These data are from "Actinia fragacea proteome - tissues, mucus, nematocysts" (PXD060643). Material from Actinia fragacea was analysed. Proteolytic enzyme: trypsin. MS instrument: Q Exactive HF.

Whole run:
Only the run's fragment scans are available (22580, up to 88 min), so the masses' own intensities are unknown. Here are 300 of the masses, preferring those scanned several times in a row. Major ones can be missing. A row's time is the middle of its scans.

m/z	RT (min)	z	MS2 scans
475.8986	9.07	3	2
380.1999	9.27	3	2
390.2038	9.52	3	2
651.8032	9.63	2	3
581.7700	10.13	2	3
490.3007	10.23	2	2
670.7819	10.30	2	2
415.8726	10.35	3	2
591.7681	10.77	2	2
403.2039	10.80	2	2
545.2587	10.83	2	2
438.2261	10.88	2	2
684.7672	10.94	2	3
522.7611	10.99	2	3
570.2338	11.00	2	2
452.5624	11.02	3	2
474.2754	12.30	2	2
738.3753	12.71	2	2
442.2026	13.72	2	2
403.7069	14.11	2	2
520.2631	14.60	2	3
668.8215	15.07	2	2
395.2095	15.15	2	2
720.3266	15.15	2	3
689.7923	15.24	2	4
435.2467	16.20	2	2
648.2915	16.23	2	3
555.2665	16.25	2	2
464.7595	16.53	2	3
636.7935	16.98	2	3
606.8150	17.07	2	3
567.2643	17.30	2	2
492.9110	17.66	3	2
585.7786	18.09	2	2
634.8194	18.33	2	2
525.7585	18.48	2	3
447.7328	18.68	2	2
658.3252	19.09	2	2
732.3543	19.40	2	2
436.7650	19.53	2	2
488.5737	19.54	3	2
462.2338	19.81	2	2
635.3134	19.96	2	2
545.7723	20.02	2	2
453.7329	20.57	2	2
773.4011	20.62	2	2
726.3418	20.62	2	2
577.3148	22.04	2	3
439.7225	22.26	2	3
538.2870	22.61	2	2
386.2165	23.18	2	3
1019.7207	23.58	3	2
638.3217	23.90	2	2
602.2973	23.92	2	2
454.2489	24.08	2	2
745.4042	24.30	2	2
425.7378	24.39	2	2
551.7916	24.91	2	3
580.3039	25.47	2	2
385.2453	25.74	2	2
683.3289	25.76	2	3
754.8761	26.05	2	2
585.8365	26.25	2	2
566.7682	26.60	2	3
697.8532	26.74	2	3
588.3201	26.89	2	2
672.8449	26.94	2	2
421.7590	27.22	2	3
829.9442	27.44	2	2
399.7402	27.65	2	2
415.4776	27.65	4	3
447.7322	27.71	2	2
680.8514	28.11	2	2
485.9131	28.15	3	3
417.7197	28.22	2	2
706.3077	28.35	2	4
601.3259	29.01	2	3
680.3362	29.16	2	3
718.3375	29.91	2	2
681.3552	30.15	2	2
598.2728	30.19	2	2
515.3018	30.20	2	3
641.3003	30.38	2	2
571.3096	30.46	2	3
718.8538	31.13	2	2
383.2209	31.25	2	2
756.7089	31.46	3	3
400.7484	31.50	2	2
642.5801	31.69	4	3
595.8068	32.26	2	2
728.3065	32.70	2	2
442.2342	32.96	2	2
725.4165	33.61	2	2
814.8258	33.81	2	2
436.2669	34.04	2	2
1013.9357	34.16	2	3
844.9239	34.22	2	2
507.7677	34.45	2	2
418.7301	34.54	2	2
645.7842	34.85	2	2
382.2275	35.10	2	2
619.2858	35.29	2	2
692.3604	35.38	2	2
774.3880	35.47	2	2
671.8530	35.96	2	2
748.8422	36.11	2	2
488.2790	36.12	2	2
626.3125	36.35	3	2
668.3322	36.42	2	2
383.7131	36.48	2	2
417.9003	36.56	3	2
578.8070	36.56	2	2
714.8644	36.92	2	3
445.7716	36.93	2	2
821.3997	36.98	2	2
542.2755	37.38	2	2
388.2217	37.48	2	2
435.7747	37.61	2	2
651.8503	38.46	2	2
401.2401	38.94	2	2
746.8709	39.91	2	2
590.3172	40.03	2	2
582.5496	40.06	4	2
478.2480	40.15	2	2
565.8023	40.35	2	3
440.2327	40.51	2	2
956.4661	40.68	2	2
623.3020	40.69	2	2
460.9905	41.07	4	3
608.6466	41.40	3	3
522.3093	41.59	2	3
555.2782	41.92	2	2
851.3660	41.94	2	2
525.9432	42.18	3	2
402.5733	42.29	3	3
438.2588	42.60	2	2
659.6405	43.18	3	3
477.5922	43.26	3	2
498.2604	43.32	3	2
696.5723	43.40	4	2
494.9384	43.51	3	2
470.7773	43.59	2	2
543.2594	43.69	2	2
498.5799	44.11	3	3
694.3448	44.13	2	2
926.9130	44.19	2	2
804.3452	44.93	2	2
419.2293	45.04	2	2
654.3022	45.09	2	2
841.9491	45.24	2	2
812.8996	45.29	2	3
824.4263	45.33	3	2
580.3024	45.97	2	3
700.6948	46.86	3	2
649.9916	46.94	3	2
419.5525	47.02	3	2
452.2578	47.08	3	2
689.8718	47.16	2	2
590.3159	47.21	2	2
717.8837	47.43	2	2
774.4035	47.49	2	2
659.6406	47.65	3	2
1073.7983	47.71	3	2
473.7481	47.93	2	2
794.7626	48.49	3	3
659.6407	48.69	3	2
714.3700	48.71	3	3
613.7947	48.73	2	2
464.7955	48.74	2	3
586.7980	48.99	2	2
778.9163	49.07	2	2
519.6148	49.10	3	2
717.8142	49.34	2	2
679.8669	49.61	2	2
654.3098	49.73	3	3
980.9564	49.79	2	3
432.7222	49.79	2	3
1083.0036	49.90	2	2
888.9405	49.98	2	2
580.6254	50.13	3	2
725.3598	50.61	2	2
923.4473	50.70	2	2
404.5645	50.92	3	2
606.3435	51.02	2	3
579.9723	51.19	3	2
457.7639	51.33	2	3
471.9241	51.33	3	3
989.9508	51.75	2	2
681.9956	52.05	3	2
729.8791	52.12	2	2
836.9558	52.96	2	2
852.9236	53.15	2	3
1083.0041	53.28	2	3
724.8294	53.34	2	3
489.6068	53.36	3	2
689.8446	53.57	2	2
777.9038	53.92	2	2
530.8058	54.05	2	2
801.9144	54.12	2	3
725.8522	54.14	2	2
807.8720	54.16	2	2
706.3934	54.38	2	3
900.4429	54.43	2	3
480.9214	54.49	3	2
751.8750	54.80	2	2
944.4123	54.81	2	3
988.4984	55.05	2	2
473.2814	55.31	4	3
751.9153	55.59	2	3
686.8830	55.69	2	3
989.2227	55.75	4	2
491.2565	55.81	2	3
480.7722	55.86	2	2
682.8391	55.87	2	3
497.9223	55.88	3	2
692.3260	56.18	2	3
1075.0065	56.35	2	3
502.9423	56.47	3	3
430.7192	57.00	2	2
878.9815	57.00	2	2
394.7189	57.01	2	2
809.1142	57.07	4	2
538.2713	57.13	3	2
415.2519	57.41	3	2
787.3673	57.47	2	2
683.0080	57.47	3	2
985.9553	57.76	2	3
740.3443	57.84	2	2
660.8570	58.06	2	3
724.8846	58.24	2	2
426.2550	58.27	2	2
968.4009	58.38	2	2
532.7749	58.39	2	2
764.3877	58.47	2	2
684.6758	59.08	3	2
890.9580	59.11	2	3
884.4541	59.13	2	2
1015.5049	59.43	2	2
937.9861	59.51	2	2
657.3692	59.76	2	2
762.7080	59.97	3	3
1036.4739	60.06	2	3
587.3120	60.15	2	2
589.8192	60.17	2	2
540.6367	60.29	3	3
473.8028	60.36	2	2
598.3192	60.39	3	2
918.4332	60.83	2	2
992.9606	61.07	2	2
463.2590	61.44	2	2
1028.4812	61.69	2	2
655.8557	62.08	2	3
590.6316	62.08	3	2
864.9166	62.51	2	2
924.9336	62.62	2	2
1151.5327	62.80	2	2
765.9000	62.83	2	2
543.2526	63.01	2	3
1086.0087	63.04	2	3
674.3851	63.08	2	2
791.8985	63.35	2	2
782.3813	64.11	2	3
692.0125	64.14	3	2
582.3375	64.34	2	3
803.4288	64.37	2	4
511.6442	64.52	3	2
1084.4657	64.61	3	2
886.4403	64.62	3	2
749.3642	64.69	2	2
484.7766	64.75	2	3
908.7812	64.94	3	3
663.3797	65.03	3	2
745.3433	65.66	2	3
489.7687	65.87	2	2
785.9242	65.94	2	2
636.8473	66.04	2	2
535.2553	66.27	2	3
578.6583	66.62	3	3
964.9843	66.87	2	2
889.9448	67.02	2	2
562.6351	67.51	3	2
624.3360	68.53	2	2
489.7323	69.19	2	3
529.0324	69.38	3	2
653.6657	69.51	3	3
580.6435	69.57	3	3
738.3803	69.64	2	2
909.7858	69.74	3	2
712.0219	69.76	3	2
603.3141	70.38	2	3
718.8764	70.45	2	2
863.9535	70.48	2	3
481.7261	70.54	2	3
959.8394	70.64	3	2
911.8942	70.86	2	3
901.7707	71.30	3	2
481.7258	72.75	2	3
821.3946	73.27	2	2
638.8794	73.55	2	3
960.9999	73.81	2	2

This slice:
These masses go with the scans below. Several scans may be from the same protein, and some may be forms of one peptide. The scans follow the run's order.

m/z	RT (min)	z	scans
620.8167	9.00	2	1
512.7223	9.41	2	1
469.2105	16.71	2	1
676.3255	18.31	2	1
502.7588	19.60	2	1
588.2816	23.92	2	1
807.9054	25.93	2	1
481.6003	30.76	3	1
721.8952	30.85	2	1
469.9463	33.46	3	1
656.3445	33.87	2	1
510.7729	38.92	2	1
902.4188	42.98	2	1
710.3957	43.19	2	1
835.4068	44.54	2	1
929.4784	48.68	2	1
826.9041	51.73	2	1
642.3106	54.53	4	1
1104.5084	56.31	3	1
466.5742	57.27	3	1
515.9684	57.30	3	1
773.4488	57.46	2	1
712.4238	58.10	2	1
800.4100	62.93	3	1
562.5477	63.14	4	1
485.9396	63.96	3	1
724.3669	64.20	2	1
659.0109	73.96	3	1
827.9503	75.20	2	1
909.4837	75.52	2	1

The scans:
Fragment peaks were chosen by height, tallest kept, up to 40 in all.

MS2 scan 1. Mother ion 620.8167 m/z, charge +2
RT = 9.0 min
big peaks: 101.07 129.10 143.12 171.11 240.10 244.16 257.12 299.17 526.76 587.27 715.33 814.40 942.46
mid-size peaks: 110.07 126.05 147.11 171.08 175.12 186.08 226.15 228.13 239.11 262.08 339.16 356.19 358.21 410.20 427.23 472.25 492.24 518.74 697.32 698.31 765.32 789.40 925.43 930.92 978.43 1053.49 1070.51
Peak labels: 101.07 imm(Q), 129.10 y1-H2O, 143.12 a2, 147.11 y1, 171.11 b2, 226.15 y2-H2O, 228.13 internal-VQ, 244.16 y2, 257.12 internal-QQ, 299.17 b3, 356.19 internal-VQQ, 358.21 y3, 410.20 b4-NH3, 427.23 b4, 472.25 y4, 526.76 y9-H2O++, 587.27 y5, 697.32 y6-H2O, 698.31 y6-NH3, 715.33 y6, 814.40 y7, 925.43 y8-NH3, 942.46 y8, 1053.49 y9-NH3, 1070.51 y9
Peptide: AVQQVQDNNPK - very high

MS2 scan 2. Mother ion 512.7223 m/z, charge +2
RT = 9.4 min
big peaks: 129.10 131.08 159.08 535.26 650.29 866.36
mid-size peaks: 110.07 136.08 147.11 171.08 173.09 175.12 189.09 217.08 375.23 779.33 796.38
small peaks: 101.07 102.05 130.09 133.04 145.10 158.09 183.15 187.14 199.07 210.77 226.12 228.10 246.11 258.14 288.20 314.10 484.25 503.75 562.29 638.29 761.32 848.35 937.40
Peak labels: 102.05 imm(E), 131.08 a2, 133.04 imm(C(cam)), 158.09 y1-NH3, 159.08 b2, 175.12 y1, 189.09 internal-SE-CO, 199.07 internal-SE-H2O, 217.08 internal-SE, 228.10 b3-H2O, 246.11 b3, 288.20 y2, 375.23 y3, 535.26 y4, 650.29 y5, 761.32 y6-H2O, 779.33 y6, 848.35 y7-H2O, 866.36 y7, 937.40 y8
Peptide: SASEDC[Carbamidomethyl]SIR - very high

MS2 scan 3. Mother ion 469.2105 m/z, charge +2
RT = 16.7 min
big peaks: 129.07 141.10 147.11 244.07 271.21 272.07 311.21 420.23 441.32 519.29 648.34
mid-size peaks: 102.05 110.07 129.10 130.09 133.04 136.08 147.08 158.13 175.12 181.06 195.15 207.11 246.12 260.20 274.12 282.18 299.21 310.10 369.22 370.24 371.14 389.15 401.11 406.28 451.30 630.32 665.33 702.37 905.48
Peak labels: 102.05 a1, 129.10 y1-H2O, 130.09 y1-NH3, 133.04 imm(C(cam)), 147.11 y1, 260.20 y2, 272.07 b2-H2O, 371.14 internal-C[Carbamidomethyl]EV-H2O, 389.15 internal-C[Carbamidomethyl]EV, 401.11 b3-H2O, 420.23 y3, 519.29 y4, 630.32 y5-H2O, 648.34 y5
Peptide: EC[Carbamidomethyl]EVC[Carbamidomethyl]IK - very high

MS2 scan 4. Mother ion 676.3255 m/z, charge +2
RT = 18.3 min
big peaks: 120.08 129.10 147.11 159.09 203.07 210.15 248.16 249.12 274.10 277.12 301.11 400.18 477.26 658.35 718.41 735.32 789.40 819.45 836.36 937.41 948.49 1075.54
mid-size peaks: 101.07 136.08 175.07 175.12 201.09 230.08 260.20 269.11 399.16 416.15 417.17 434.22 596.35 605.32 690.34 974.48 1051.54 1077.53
Peak labels: 101.07 imm(Q), 120.08 imm(F), 129.10 y1-H2O, 147.11 y1, 248.16 y2, 249.12 a2, 277.12 b2, 417.17 b4-H2O, 690.34 y6, 789.40 y7, 974.48 y9, 1075.54 y10
Peptide: FETGQVQNAETK - very high

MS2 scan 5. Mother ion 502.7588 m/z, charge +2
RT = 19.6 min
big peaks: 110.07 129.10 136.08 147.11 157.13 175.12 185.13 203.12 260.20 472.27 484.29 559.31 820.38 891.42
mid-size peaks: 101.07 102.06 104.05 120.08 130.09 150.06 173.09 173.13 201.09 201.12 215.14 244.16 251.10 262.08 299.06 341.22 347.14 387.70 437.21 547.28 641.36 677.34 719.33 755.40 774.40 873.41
Peak labels: 129.10 y1-H2O, 130.09 y1-NH3, 147.11 y1, 157.13 a2, 173.09 internal-AT, 185.13 b2, 260.20 y2, 262.08 internal-TC[Carbamidomethyl], 437.21 y8-H2O++, 472.27 y4, 559.31 y5, 719.33 y6, 820.38 y7, 873.41 y8-H2O, 891.42 y8
Peptide: IATC[Carbamidomethyl]SPDLK - very high

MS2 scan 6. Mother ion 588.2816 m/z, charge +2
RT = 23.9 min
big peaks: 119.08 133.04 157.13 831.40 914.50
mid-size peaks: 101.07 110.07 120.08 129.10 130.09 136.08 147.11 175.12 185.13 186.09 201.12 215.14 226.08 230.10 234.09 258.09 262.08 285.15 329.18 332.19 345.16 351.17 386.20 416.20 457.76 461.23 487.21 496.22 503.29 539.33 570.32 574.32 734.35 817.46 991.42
Peak labels: 129.10 y1-H2O, 130.09 y1-NH3, 133.04 imm(C(cam)), 147.11 y1, 157.13 a2, 185.13 b2, 201.12 y2-NH3, 332.19 y3, 345.16 b3, 416.20 y7++, 461.23 y4, 487.21 y8-H2O++, 496.22 y8++, 574.32 y5, 734.35 y6, 831.40 y7, 991.42 y8
Peptide: AIC[Carbamidomethyl]PC[Carbamidomethyl]IENAK - very high

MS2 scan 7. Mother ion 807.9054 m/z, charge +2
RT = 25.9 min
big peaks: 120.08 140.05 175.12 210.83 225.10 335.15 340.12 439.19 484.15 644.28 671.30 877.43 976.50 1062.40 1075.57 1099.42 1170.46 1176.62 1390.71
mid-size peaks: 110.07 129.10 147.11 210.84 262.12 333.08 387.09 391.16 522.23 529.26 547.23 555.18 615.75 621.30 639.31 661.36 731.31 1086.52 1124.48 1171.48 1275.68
Peak labels: 110.07 imm(H), 175.12 y1, 225.10 b2, 340.12 b3, 439.19 b4, 522.23 b5-H2O, 621.30 b6-H2O, 639.31 b6, 661.36 y7, 877.43 y9, 976.50 y10, 1075.57 y11, 1176.62 y12, 1275.68 y13, 1390.71 y14
Peptide: SHDVTVVSEGVATASR - very high

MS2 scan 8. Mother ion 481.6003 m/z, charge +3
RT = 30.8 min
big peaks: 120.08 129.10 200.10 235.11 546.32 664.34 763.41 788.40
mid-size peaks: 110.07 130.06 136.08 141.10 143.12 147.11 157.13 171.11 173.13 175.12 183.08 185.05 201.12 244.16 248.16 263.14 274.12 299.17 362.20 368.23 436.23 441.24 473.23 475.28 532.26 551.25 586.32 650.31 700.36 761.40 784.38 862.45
Peak labels: 129.10 y1-H2O, 147.11 y1, 248.16 y2, 362.20 y3, 475.28 y4, 546.32 y5, 784.38 b8
Peptide: DDIKPASGLALNTK - high

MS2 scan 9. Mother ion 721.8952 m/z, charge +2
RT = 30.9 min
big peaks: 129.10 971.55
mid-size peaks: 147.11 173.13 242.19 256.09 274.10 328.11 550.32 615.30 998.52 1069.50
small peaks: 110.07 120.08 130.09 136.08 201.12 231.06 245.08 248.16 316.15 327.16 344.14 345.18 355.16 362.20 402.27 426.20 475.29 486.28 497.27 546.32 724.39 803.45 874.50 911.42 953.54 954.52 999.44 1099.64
Same neutral mass as scan 8, at another charge and at about the same time. The peaks in common include scan 8's y1, y2, y3, y4 and y5.
Peak labels: 129.10 y1-H2O, 130.09 y1-NH3, 147.11 y1, 231.06 b2, 242.19 internal-IK, 248.16 y2, 316.15 a3, 344.14 b3, 345.18 y3-NH3, 362.20 y3, 475.29 y4, 486.28 y10++, 497.27 internal-PASGLA, 546.32 y5, 550.32 y11++, 803.45 y8, 874.50 y9, 953.54 y10-H2O, 954.52 y10-NH3, 971.55 y10, 1099.64 y11
Peptide: DDIKPASGLALNTK - very high
Another precursor seems to contribute: GDTVASC[Carbamidomethyl]DAYGVVK (2+), giving 274.10 b3, 402.27 y4, 911.42 y8, 1069.50 y10

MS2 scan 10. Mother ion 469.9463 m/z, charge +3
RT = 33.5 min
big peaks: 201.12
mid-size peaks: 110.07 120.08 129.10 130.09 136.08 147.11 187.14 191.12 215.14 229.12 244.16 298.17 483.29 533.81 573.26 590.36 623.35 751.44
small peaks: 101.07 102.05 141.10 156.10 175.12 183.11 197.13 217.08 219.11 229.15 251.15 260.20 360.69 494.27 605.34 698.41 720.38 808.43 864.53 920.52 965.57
Peak labels: 102.05 imm(E), 110.07 imm(H), 129.10 y1-H2O, 130.09 y1-NH3, 147.11 y1, 187.14 internal-LT-CO, 197.13 internal-LT-H2O, 201.12 a2, 215.14 internal-LT, 229.12 b2, 251.15 internal-HI, 260.20 y2, 483.29 y8++, 533.81 y9++, 590.36 y10++, 605.34 y5-H2O, 623.35 y5, 751.44 y6, 864.53 y7, 965.57 y8
Peptide: DILTTIKPEHIK - very high

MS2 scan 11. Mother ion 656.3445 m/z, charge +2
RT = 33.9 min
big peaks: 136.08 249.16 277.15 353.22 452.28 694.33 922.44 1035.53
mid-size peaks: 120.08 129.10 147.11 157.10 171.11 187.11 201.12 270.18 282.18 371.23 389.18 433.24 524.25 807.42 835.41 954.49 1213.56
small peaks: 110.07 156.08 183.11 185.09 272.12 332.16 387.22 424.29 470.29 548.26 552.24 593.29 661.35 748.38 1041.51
Peak labels: 129.10 y1-H2O, 136.08 imm(Y), 147.11 y1, 201.12 y2-NH3, 249.16 a2, 277.15 b2, 433.24 y4, 548.26 y5, 661.35 y6, 748.38 y7, 835.41 y8, 922.44 y9, 1035.53 y10
Peptide: YIISSSIDNTAK - low / YLISSSIDNTAK - low

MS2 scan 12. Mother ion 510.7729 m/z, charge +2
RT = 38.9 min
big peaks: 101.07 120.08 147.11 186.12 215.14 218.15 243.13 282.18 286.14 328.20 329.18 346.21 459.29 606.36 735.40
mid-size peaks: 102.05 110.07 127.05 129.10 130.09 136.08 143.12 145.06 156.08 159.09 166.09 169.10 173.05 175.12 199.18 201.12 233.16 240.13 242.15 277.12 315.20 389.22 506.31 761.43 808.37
Peak labels: 101.07 imm(Q), 102.05 imm(E), 120.08 imm(F), 129.10 y1-H2O, 130.09 y1-NH3, 145.06 a2, 147.11 y1, 173.05 b2, 201.12 y2-NH3, 215.14 internal-LE-CO, 218.15 y2, 242.15 internal-IQ, 243.13 internal-LE, 277.12 internal-EF, 286.14 b3, 328.20 y3-H2O, 329.18 y3-NH3, 346.21 y3, 389.22 internal-FIQ, 459.29 y4, 606.36 y5, 735.40 y6
Peptide: GDLEFIQAK - very high

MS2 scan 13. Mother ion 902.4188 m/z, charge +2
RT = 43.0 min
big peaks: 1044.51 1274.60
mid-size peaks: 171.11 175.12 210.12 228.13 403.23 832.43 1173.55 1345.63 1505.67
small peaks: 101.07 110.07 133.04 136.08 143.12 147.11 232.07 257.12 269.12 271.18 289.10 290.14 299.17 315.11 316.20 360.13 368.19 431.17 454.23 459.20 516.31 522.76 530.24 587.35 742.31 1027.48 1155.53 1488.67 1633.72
Peak labels: 133.04 imm(C(cam)), 143.12 a2, 171.11 b2, 175.12 y1, 228.13 b3, 232.07 internal-AC[Carbamidomethyl], 271.18 a4, 289.10 internal-GAC[Carbamidomethyl], 290.14 y2, 299.17 b4, 360.13 internal-GAC[Carbamidomethyl]A, 403.23 y3, 459.20 b5, 516.31 y4, 522.76 y9++, 530.24 b6, 587.35 y5, 742.31 b8-H2O, 832.43 y7, 1027.48 y9-NH3, 1044.51 y9, 1155.53 y10-H2O, 1173.55 y10, 1274.60 y11, 1345.63 y12, 1505.67 y13, 1633.72 y15
Peptide: AVGAC[Carbamidomethyl]ATEPDNMAIIDR - very high

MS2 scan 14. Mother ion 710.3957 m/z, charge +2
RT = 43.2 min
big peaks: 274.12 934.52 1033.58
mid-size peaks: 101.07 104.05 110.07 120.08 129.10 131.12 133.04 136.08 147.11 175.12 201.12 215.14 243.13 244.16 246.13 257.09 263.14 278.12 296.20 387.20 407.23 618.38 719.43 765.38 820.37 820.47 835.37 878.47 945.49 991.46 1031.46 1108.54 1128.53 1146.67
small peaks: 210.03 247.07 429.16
Peak labels: 129.10 y1-H2O, 133.04 imm(C(cam)), 147.11 y1, 215.14 internal-TL, 246.13 a2, 274.12 b2, 387.20 b3, 618.38 y6, 719.43 y7, 820.47 y8, 934.52 y9, 1033.58 y10, 1146.67 y11
Peptide: IC[Carbamidomethyl]IVNTTTGTLVK - very low / IC[Carbamidomethyl]IVNTTTGTIVK - very low / LC[Carbamidomethyl]IVNTTTGTLVK - very low

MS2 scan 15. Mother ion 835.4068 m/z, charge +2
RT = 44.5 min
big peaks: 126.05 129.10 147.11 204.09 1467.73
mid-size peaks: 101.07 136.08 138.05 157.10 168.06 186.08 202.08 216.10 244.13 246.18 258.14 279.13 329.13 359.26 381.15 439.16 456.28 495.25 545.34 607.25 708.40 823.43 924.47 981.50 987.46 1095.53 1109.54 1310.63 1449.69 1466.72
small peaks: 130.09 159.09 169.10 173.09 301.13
Peak labels: no ion series assigned
Peptide: unknown

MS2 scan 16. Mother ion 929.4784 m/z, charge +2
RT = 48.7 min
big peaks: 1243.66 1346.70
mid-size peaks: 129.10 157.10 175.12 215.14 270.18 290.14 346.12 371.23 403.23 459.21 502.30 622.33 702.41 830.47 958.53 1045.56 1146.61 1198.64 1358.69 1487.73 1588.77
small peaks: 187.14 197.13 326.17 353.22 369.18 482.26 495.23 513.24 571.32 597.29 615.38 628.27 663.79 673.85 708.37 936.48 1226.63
Peak labels: 129.10 a2, 157.10 b2, 175.12 y1, 187.14 internal-LT-CO, 197.13 internal-LT-H2O, 215.14 internal-LT, 270.18 b3, 290.14 y2, 346.12 internal-TED, 353.22 b4-H2O, 371.23 b4, 403.23 y3, 459.21 internal-LTED, 482.26 b5-H2O, 502.30 y4, 597.29 b6-H2O, 615.38 y5, 622.33 y11++, 702.41 y6, 830.47 y7, 958.53 y8, 1045.56 y9, 1146.61 y10, 1226.63 y11-NH3, 1243.66 y11, 1358.69 y12, 1487.73 y13, 1588.77 y14
Peptide: GVLTEDPTSQQSLVIDR - very high
Another precursor seems to contribute: AGPWTPEAIVEHPEAVR (2+), giving 513.24 b5, 571.32 y5, 708.37 y6, 936.48 y8, 1346.70 y12

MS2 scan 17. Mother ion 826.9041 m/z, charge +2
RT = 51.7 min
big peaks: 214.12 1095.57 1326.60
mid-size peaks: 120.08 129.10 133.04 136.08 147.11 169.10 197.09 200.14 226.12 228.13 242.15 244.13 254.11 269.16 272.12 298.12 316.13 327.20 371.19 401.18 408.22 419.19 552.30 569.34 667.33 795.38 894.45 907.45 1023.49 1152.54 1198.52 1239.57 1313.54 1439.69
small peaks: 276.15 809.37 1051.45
Peak labels: 129.10 y1-H2O, 136.08 imm(Y), 147.11 y1, 197.09 b2-NH3, 200.14 internal-NL-CO, 214.12 b2, 228.13 internal-NL, 276.15 y2, 327.20 b3, 552.30 y4, 667.33 y5, 795.38 y6, 894.45 y7, 1023.49 y8, 1152.54 y9, 1239.57 y10, 1326.60 y11, 1439.69 y12
Peptide: VNLSSEEVQDYLEK - very high

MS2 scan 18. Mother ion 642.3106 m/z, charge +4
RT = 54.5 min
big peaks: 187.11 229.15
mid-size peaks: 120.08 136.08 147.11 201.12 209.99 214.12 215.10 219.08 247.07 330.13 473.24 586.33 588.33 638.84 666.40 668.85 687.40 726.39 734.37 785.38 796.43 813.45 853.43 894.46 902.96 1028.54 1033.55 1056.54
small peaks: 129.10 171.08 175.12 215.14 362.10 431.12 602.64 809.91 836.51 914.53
Peak labels: 175.12 y1, 187.11 a2, 215.10 b2, 219.08 internal-DM-CO, 247.07 internal-DM, 330.13 b3, 362.10 internal-DMD, 638.84 y11++, 726.39 y6, 809.91 y14++, 853.43 y15++, 894.46 y16-NH3++, 902.96 y16++, 1033.55 y9
Peptide: DVDMDSVVSNLDKDGHLHIEATR - high

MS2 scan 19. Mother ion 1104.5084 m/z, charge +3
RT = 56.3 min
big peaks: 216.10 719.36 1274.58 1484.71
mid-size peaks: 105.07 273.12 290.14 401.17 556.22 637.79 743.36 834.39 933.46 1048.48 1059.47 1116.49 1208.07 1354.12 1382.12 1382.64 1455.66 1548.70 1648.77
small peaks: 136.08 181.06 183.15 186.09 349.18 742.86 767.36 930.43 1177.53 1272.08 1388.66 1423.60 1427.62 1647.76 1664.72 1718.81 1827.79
Peak labels: 136.08 imm(Y), 186.09 internal-QG, 216.10 b2, 273.12 b3, 349.18 y3, 401.17 b4, 556.22 internal-PEDVD, 637.79 y12++, 719.36 y7, 742.86 y14++, 743.36 y14++ isotope, 834.39 y8, 933.46 y9, 1048.48 y10, 1059.47 b19-NH3++, 1177.53 y11, 1208.07 y22++, 1274.58 y12, 1354.12 y24++, 1382.64 y25++, 1423.60 b26-H2O++, 1484.71 y14, 1548.70 y28++, 1647.76 y15, 1648.77 y15 isotope, 1664.72 b15, 1718.81 y16, 1827.79 b16
Peptide: SQGQFGYETSELHQ[Deamidated]AYPLPEDVDPSSVSSR - moderate

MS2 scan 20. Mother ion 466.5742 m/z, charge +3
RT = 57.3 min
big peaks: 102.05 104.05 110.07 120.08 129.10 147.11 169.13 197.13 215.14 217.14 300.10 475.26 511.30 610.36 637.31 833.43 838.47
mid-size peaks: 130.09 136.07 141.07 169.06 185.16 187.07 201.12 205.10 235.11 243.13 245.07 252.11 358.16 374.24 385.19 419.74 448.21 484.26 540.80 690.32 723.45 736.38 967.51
Peak labels: 102.05 a1, 104.05 imm(M), 110.07 imm(H), 129.10 y1-H2O, 130.09 y1-NH3, 147.11 y1, 169.06 b2-H2O, 187.07 b2, 215.14 internal-IE-CO, 243.13 internal-IE, 245.07 internal-ED, 252.11 internal-HN, 300.10 b3-H2O, 358.16 internal-IED, 374.24 y3, 419.74 y7++, 475.26 y8-H2O++, 484.26 y8++, 511.30 y4, 540.80 y9++, 610.36 y5, 723.45 y6, 838.47 y7, 967.51 y8
Peptide: EGMIEDLVHNLK - very high

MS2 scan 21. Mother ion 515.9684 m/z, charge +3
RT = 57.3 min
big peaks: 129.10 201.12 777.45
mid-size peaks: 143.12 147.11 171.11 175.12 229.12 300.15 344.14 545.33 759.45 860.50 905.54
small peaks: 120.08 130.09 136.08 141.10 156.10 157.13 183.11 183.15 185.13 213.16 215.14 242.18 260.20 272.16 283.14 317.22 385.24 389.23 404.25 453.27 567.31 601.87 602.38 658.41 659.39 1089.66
Peak labels: 129.10 y1-H2O, 130.09 y1-NH3, 136.08 imm(Y), 147.11 y1, 157.13 internal-IA-CO, 185.13 internal-IA, 201.12 a2, 229.12 b2, 242.18 y2-H2O, 260.20 y2, 300.15 internal-DIA, 344.14 b3, 389.23 y7++, 404.25 y4, 453.27 y8++, 545.33 y10++, 567.31 y5, 601.87 y11++, 602.38 y11++ isotope, 659.39 y12++, 777.45 y7, 905.54 y8, 1089.66 y10
Peptide: DIDIAIKPIYGSLK - very high

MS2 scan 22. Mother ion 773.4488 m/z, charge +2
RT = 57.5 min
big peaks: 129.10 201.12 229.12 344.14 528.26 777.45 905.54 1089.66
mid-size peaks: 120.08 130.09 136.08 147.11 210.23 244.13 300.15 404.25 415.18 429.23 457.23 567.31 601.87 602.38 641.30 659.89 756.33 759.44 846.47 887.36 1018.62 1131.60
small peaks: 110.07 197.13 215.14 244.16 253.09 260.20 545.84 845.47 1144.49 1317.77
Same neutral mass as scan 21, at another charge and at about the same time. The peaks in common include scan 21's y1, y2, y4, y5, y7, y8, y10 and y11++.
Peak labels: 129.10 y1-H2O, 130.09 y1-NH3, 136.08 imm(Y), 147.11 y1, 201.12 a2, 229.12 b2, 260.20 y2, 300.15 internal-DIA, 344.14 b3, 404.25 y4, 429.23 a4, 457.23 b4, 528.26 b5, 567.31 y5, 601.87 y11++, 602.38 y11++ isotope, 759.44 y7-H2O, 777.45 y7, 905.54 y8, 1018.62 y9, 1089.66 y10, 1317.77 y12
Peptide: DIDIAIKPIYGSLK - very high

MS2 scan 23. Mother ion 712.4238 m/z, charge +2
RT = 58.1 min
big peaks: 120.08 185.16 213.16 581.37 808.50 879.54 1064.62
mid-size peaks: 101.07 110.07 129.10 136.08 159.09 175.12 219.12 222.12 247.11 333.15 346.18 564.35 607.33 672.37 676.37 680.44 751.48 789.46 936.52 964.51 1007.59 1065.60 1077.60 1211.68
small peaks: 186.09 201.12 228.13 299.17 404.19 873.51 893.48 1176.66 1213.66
Peak labels: 101.07 imm(Q), 120.08 imm(F), 175.12 y1, 185.16 a2, 186.09 internal-GQ, 213.16 b2, 228.13 internal-GAV, 299.17 internal-AGAV, 333.15 internal-FGQ, 404.19 internal-FGQA, 564.35 y5-NH3, 581.37 y5, 680.44 y6, 751.48 y7, 808.50 y8, 879.54 y9, 1007.59 y10, 1064.62 y11, 1211.68 y12
Peptide: VLFGQAGAVPPLVR - very high

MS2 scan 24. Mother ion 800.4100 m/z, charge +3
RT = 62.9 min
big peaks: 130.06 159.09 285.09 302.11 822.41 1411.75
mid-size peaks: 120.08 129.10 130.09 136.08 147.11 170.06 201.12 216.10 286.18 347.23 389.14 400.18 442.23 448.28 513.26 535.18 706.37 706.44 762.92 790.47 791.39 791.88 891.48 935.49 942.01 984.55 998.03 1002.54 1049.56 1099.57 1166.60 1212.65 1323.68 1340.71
Peak labels: 129.10 y1-H2O, 130.09 y1-NH3, 147.11 y1, 159.09 imm(W), 201.12 internal-SL, 216.10 internal-SQ, 302.11 b2, 347.23 y3, 389.14 b3, 448.28 y4, 706.37 y14++, 762.92 y15++, 790.47 y8, 891.48 y18++, 942.01 y19++, 984.55 y10, 1049.56 y21++, 1099.57 y11, 1212.65 y12, 1323.68 y13-NH3, 1340.71 y13, 1411.75 y14
Peptide: WDSQTGSLLAQLDGHTAAVTSIK - very high

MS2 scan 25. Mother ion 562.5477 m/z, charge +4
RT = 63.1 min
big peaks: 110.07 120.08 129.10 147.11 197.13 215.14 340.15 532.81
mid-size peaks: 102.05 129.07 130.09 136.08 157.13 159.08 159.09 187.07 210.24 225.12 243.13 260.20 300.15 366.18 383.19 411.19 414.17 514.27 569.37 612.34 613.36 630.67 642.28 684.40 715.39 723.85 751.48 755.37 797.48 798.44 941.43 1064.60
Peak labels: 102.05 a1, 110.07 imm(H), 120.08 imm(F), 129.10 y1-H2O, 130.09 y1-NH3, 147.11 y1, 159.08 internal-DA-CO, 187.07 internal-DA, 215.14 a2, 225.12 b2-H2O, 243.13 b2, 260.20 y2, 300.15 internal-LDA, 340.15 b3-H2O, 366.18 internal-HID, 411.19 b4-H2O, 414.17 internal-FEH, 532.81 y9++, 630.67 y16+++, 715.39 y12++, 751.48 y6, 1064.60 y9
Peptide: ELDALFEHIDPSEHQLILK - high

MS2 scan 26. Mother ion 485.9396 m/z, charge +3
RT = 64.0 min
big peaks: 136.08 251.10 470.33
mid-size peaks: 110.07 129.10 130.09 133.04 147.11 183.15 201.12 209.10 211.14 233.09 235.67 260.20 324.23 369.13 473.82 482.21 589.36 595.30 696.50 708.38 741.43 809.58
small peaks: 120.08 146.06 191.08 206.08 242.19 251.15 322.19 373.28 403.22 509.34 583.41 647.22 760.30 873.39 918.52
Peak labels: 110.07 imm(H), 129.10 y1-H2O, 130.09 y1-NH3, 133.04 imm(C(cam)), 136.08 imm(Y), 147.11 y1, 183.15 internal-IP-CO, 209.10 internal-AH, 211.14 internal-IP, 235.67 y4++, 242.19 y2-H2O, 251.10 a2, 251.15 internal-HL, 260.20 y2, 322.19 internal-AHL, 324.23 internal-LIP, 369.13 internal-C[Carbamidomethyl]AH, 373.28 y3, 470.33 y4, 473.82 y8++, 482.21 internal-C[Carbamidomethyl]AHL, 509.34 y9++, 583.41 y5, 589.36 y10++, 647.22 b5, 696.50 y6, 760.30 b6, 809.58 y7, 873.39 b7
Peptide: DYC[Carbamidomethyl]AHLLIPLLK - very high

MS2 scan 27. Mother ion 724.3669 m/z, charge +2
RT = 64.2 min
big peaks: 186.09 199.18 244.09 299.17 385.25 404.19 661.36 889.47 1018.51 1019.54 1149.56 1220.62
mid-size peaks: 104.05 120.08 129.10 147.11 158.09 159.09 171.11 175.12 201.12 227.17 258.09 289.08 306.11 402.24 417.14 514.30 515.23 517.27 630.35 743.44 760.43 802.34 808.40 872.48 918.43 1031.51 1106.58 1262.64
Peak labels: 104.05 imm(M), 120.08 imm(F), 158.09 a2, 175.12 y1, 186.09 b2, 299.17 b3, 385.25 y3, 514.30 y4, 661.36 y5, 760.43 y6, 889.47 y7, 1018.51 y8, 1149.56 y9, 1262.64 y10
Peptide: NALMEEVFEPIR - very high

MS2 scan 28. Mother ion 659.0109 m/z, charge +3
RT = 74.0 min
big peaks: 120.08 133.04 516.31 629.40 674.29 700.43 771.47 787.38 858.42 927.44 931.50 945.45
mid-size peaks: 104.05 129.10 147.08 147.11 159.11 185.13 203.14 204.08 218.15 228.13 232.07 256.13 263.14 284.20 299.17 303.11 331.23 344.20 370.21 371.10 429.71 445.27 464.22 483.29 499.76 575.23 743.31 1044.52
Peak labels: 129.10 y1-H2O, 133.04 imm(C(cam)), 147.11 y1, 185.13 internal-LA, 204.08 internal-C[Carbamidomethyl]A-CO, 218.15 y2, 228.13 internal-NI, 232.07 internal-C[Carbamidomethyl]A, 284.20 internal-VLA, 299.17 internal-IAN, 303.11 internal-C[Carbamidomethyl]AA, 331.23 y3, 370.21 internal-AIAN, 429.71 b8++, 445.27 y4, 464.22 b9-H2O++, 516.31 y5, 575.23 b5, 629.40 y6, 674.29 b6, 700.43 y7, 771.47 y8, 787.38 b7, 858.42 b8, 927.44 b9-H2O, 931.50 y9, 945.45 b9, 1044.52 b10
Peptide: SDDKEVLASVC[Carbamidomethyl]AAIANIAK - very high

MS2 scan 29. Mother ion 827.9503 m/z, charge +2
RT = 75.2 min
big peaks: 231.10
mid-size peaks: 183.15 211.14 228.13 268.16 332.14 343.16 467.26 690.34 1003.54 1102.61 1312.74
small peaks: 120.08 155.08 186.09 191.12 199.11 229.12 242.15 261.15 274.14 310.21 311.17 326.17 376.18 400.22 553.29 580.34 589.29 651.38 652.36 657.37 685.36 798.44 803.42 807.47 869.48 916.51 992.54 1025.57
Peak labels: 228.13 b3, 261.15 y2, 310.21 internal-PLV, 326.17 internal-LDP, 343.16 b4, 376.18 y3, 553.29 b6, 589.29 y5, 652.36 b7, 690.34 y6, 803.42 y7, 916.51 y8, 1003.54 y9, 1102.61 y10, 1312.74 y12
Peptide: GGLDPLVSLLTNVDNK - very high

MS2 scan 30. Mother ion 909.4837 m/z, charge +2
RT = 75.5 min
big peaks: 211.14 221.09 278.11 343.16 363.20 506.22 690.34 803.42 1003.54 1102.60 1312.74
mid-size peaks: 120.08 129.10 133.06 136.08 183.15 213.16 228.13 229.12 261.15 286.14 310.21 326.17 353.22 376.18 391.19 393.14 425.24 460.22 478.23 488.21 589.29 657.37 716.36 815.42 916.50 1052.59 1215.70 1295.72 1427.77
Against scan 29, the neutral mass is about 163.07 Da heavier. Shared peaks include scan 29's y3, y5, y6, y7, y8, y9, y10 and y12. Shifted by that mass: scan 29's b3 to 391.19 (b4 here), b4 to 506.22 (b5 here), b6 to 716.36 (b7 here), b7 to 815.42 (b8 here).
Peak labels: 129.10 y1-H2O, 136.08 imm(Y), 183.15 internal-PL-CO, 211.14 internal-PL, 213.16 internal-LV, 221.09 b2, 228.13 internal-GGL, 229.12 internal-LD, 261.15 y2, 278.11 b3, 286.14 internal-GLD, 310.21 internal-PLV, 326.17 internal-LDP, 343.16 internal-GGLD, 363.20 a4, 376.18 y3, 391.19 b4, 425.24 internal-DPLV, 478.23 a5, 488.21 b5-H2O, 506.22 b5, 589.29 y5, 690.34 y6, 716.36 b7, 803.42 y7, 815.42 b8, 916.50 y8, 1003.54 y9, 1102.60 y10, 1215.70 y11, 1295.72 y12-NH3, 1312.74 y12, 1427.77 y13
Peptide: YGGLDPLVSLLTNVDNK - very high

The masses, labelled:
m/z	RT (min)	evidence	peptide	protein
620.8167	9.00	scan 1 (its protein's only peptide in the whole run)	AVQQVQDNNPK	Uncharacterized protein LOC116288802 (A0A6P8H8E5) (rests on one peptide)
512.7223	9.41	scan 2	SASEDC[Carbamidomethyl]SIR	NACHT domain- and WD repeat-containing protein 1-like isoform X1 (A0A6P8H377)
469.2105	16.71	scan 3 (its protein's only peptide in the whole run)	EC[Carbamidomethyl]EVC[Carbamidomethyl]IK	Mesencephalic astrocyte-derived neurotrophic factor homolog (A0A6P8J5G5) (rests on one peptide)
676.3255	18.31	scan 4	FETGQVQNAETK	Xin actin-binding repeat-containing protein 2-like isoform X2 (A0A6P8H2I3)
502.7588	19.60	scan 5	IATC[Carbamidomethyl]SPDLK	NACHT domain- and WD repeat-containing protein 1-like isoform X1 (A0A6P8H377)
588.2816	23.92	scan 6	AIC[Carbamidomethyl]PC[Carbamidomethyl]IENAK	Armadillo repeat-containing protein 4-like (A0A6P8HVG8)
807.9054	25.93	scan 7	SHDVTVVSEGVATASR	Xin actin-binding repeat-containing protein 2-like isoform X2 (A0A6P8H2I3)
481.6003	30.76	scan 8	DDIKPASGLALNTK	Xin actin-binding repeat-containing protein 2-like isoform X2 (A0A6P8H2I3)
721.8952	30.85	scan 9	DDIKPASGLALNTK	Xin actin-binding repeat-containing protein 2-like isoform X2 (A0A6P8H2I3)
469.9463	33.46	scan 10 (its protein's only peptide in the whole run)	DILTTIKPEHIK	Ciliary-associated calcium-binding coiled-coil protein 1-like isoform X1 (A0A6P8IAE4) (rests on one peptide)
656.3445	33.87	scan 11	YIISSSIDNTAK (I or L uncertain)	NACHT domain- and WD repeat-containing protein 1-like isoform X1 (A0A6P8H377)
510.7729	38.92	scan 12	GDLEFIQAK	NACHT domain- and WD repeat-containing protein 1-like isoform X1 (A0A6P8H377)
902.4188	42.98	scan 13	AVGAC[Carbamidomethyl]ATEPDNMAIIDR	Armadillo repeat-containing protein 4-like (A0A6P8HVG8)
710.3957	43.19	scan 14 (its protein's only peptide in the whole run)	IC[Carbamidomethyl]IVNTTTGTLVK (I or L uncertain)	Tripartite motif-containing protein 3-like (A0A6P8IHF7) (rests on one peptide)
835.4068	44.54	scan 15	unlabelled	-
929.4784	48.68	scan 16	GVLTEDPTSQQSLVIDR	NACHT domain- and WD repeat-containing protein 1-like isoform X1 (A0A6P8H377)
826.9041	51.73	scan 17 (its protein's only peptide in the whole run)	VNLSSEEVQDYLEK	Prefoldin subunit 4 (A0A6P8HBZ4) (rests on one peptide)
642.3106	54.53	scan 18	DVDMDSVVSNLDKDGHLHIEATR	Protein lethal(2)essential for life-like (A0A6P8I5Z7)
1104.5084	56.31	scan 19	SQGQFGYETSELHQ[Deamidated]AYPLPEDVDPSSVSSR (uncertain)	Protein lethal(2)essential for life-like (A0A6P8I5Z7), if the peptide is right
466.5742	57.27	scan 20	EGMIEDLVHNLK	Armadillo repeat-containing protein 4-like (A0A6P8HVG8)
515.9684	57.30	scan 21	DIDIAIKPIYGSLK	Uncharacterized protein LOC116301511 (A0A6P8II92)
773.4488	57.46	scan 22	DIDIAIKPIYGSLK	Uncharacterized protein LOC116301511 (A0A6P8II92)
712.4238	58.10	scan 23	VLFGQAGAVPPLVR	Armadillo repeat-containing protein 4-like (A0A6P8HVG8)
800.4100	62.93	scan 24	WDSQTGSLLAQLDGHTAAVTSIK	NACHT domain- and WD repeat-containing protein 1-like isoform X1 (A0A6P8H377)
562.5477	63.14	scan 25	ELDALFEHIDPSEHQLILK	NACHT domain- and WD repeat-containing protein 1-like isoform X1 (A0A6P8H377)
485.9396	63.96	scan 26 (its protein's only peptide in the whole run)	DYC[Carbamidomethyl]AHLLIPLLK	NADH dehydrogenase [ubiquinone] 1 beta subcomplex subunit 7 (A0A6P8HEY6) (rests on one peptide)
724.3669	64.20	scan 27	NALMEEVFEPIR	NACHT domain- and WD repeat-containing protein 1-like isoform X1 (A0A6P8H377)
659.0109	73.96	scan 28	SDDKEVLASVC[Carbamidomethyl]AAIANIAK	Armadillo repeat-containing protein 4-like (A0A6P8HVG8)
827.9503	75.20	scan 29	GGLDPLVSLLTNVDNK	Armadillo repeat-containing protein 4-like (A0A6P8HVG8)
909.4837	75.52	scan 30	YGGLDPLVSLLTNVDNK	Armadillo repeat-containing protein 4-like (A0A6P8HVG8)

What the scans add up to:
- Scans 2, 5, 11, 12, 16, 24, 25 and 27: 8 peptides of NACHT domain- and WD repeat-containing protein 1-like isoform X1 (LOC116288205, A0A6P8H377, Actinia tenebrosa). These scans cover residues 80-91, 161-179, 258-274, 803-811, 942-950, 952-974, 1394-1405 and 1436-1444 of its 1545 residues.
- Scans 4, 7, 8 and 9: 3 peptides of Xin actin-binding repeat-containing protein 2-like isoform X2 (LOC116287130, A0A6P8H2I3, Actinia tenebrosa). These scans cover residues 79-94, 160-171 and 176-189 of its 838 residues.
- Scans 6, 13, 20, 23, 28, 29 and 30: 7 peptides of Armadillo repeat-containing protein 4-like (LOC116295602, A0A6P8HVG8, Actinia tenebrosa). These scans cover residues 699-710, 740-756, 847-863, 888-897, 919-937 and 984-997 of its 1071 residues.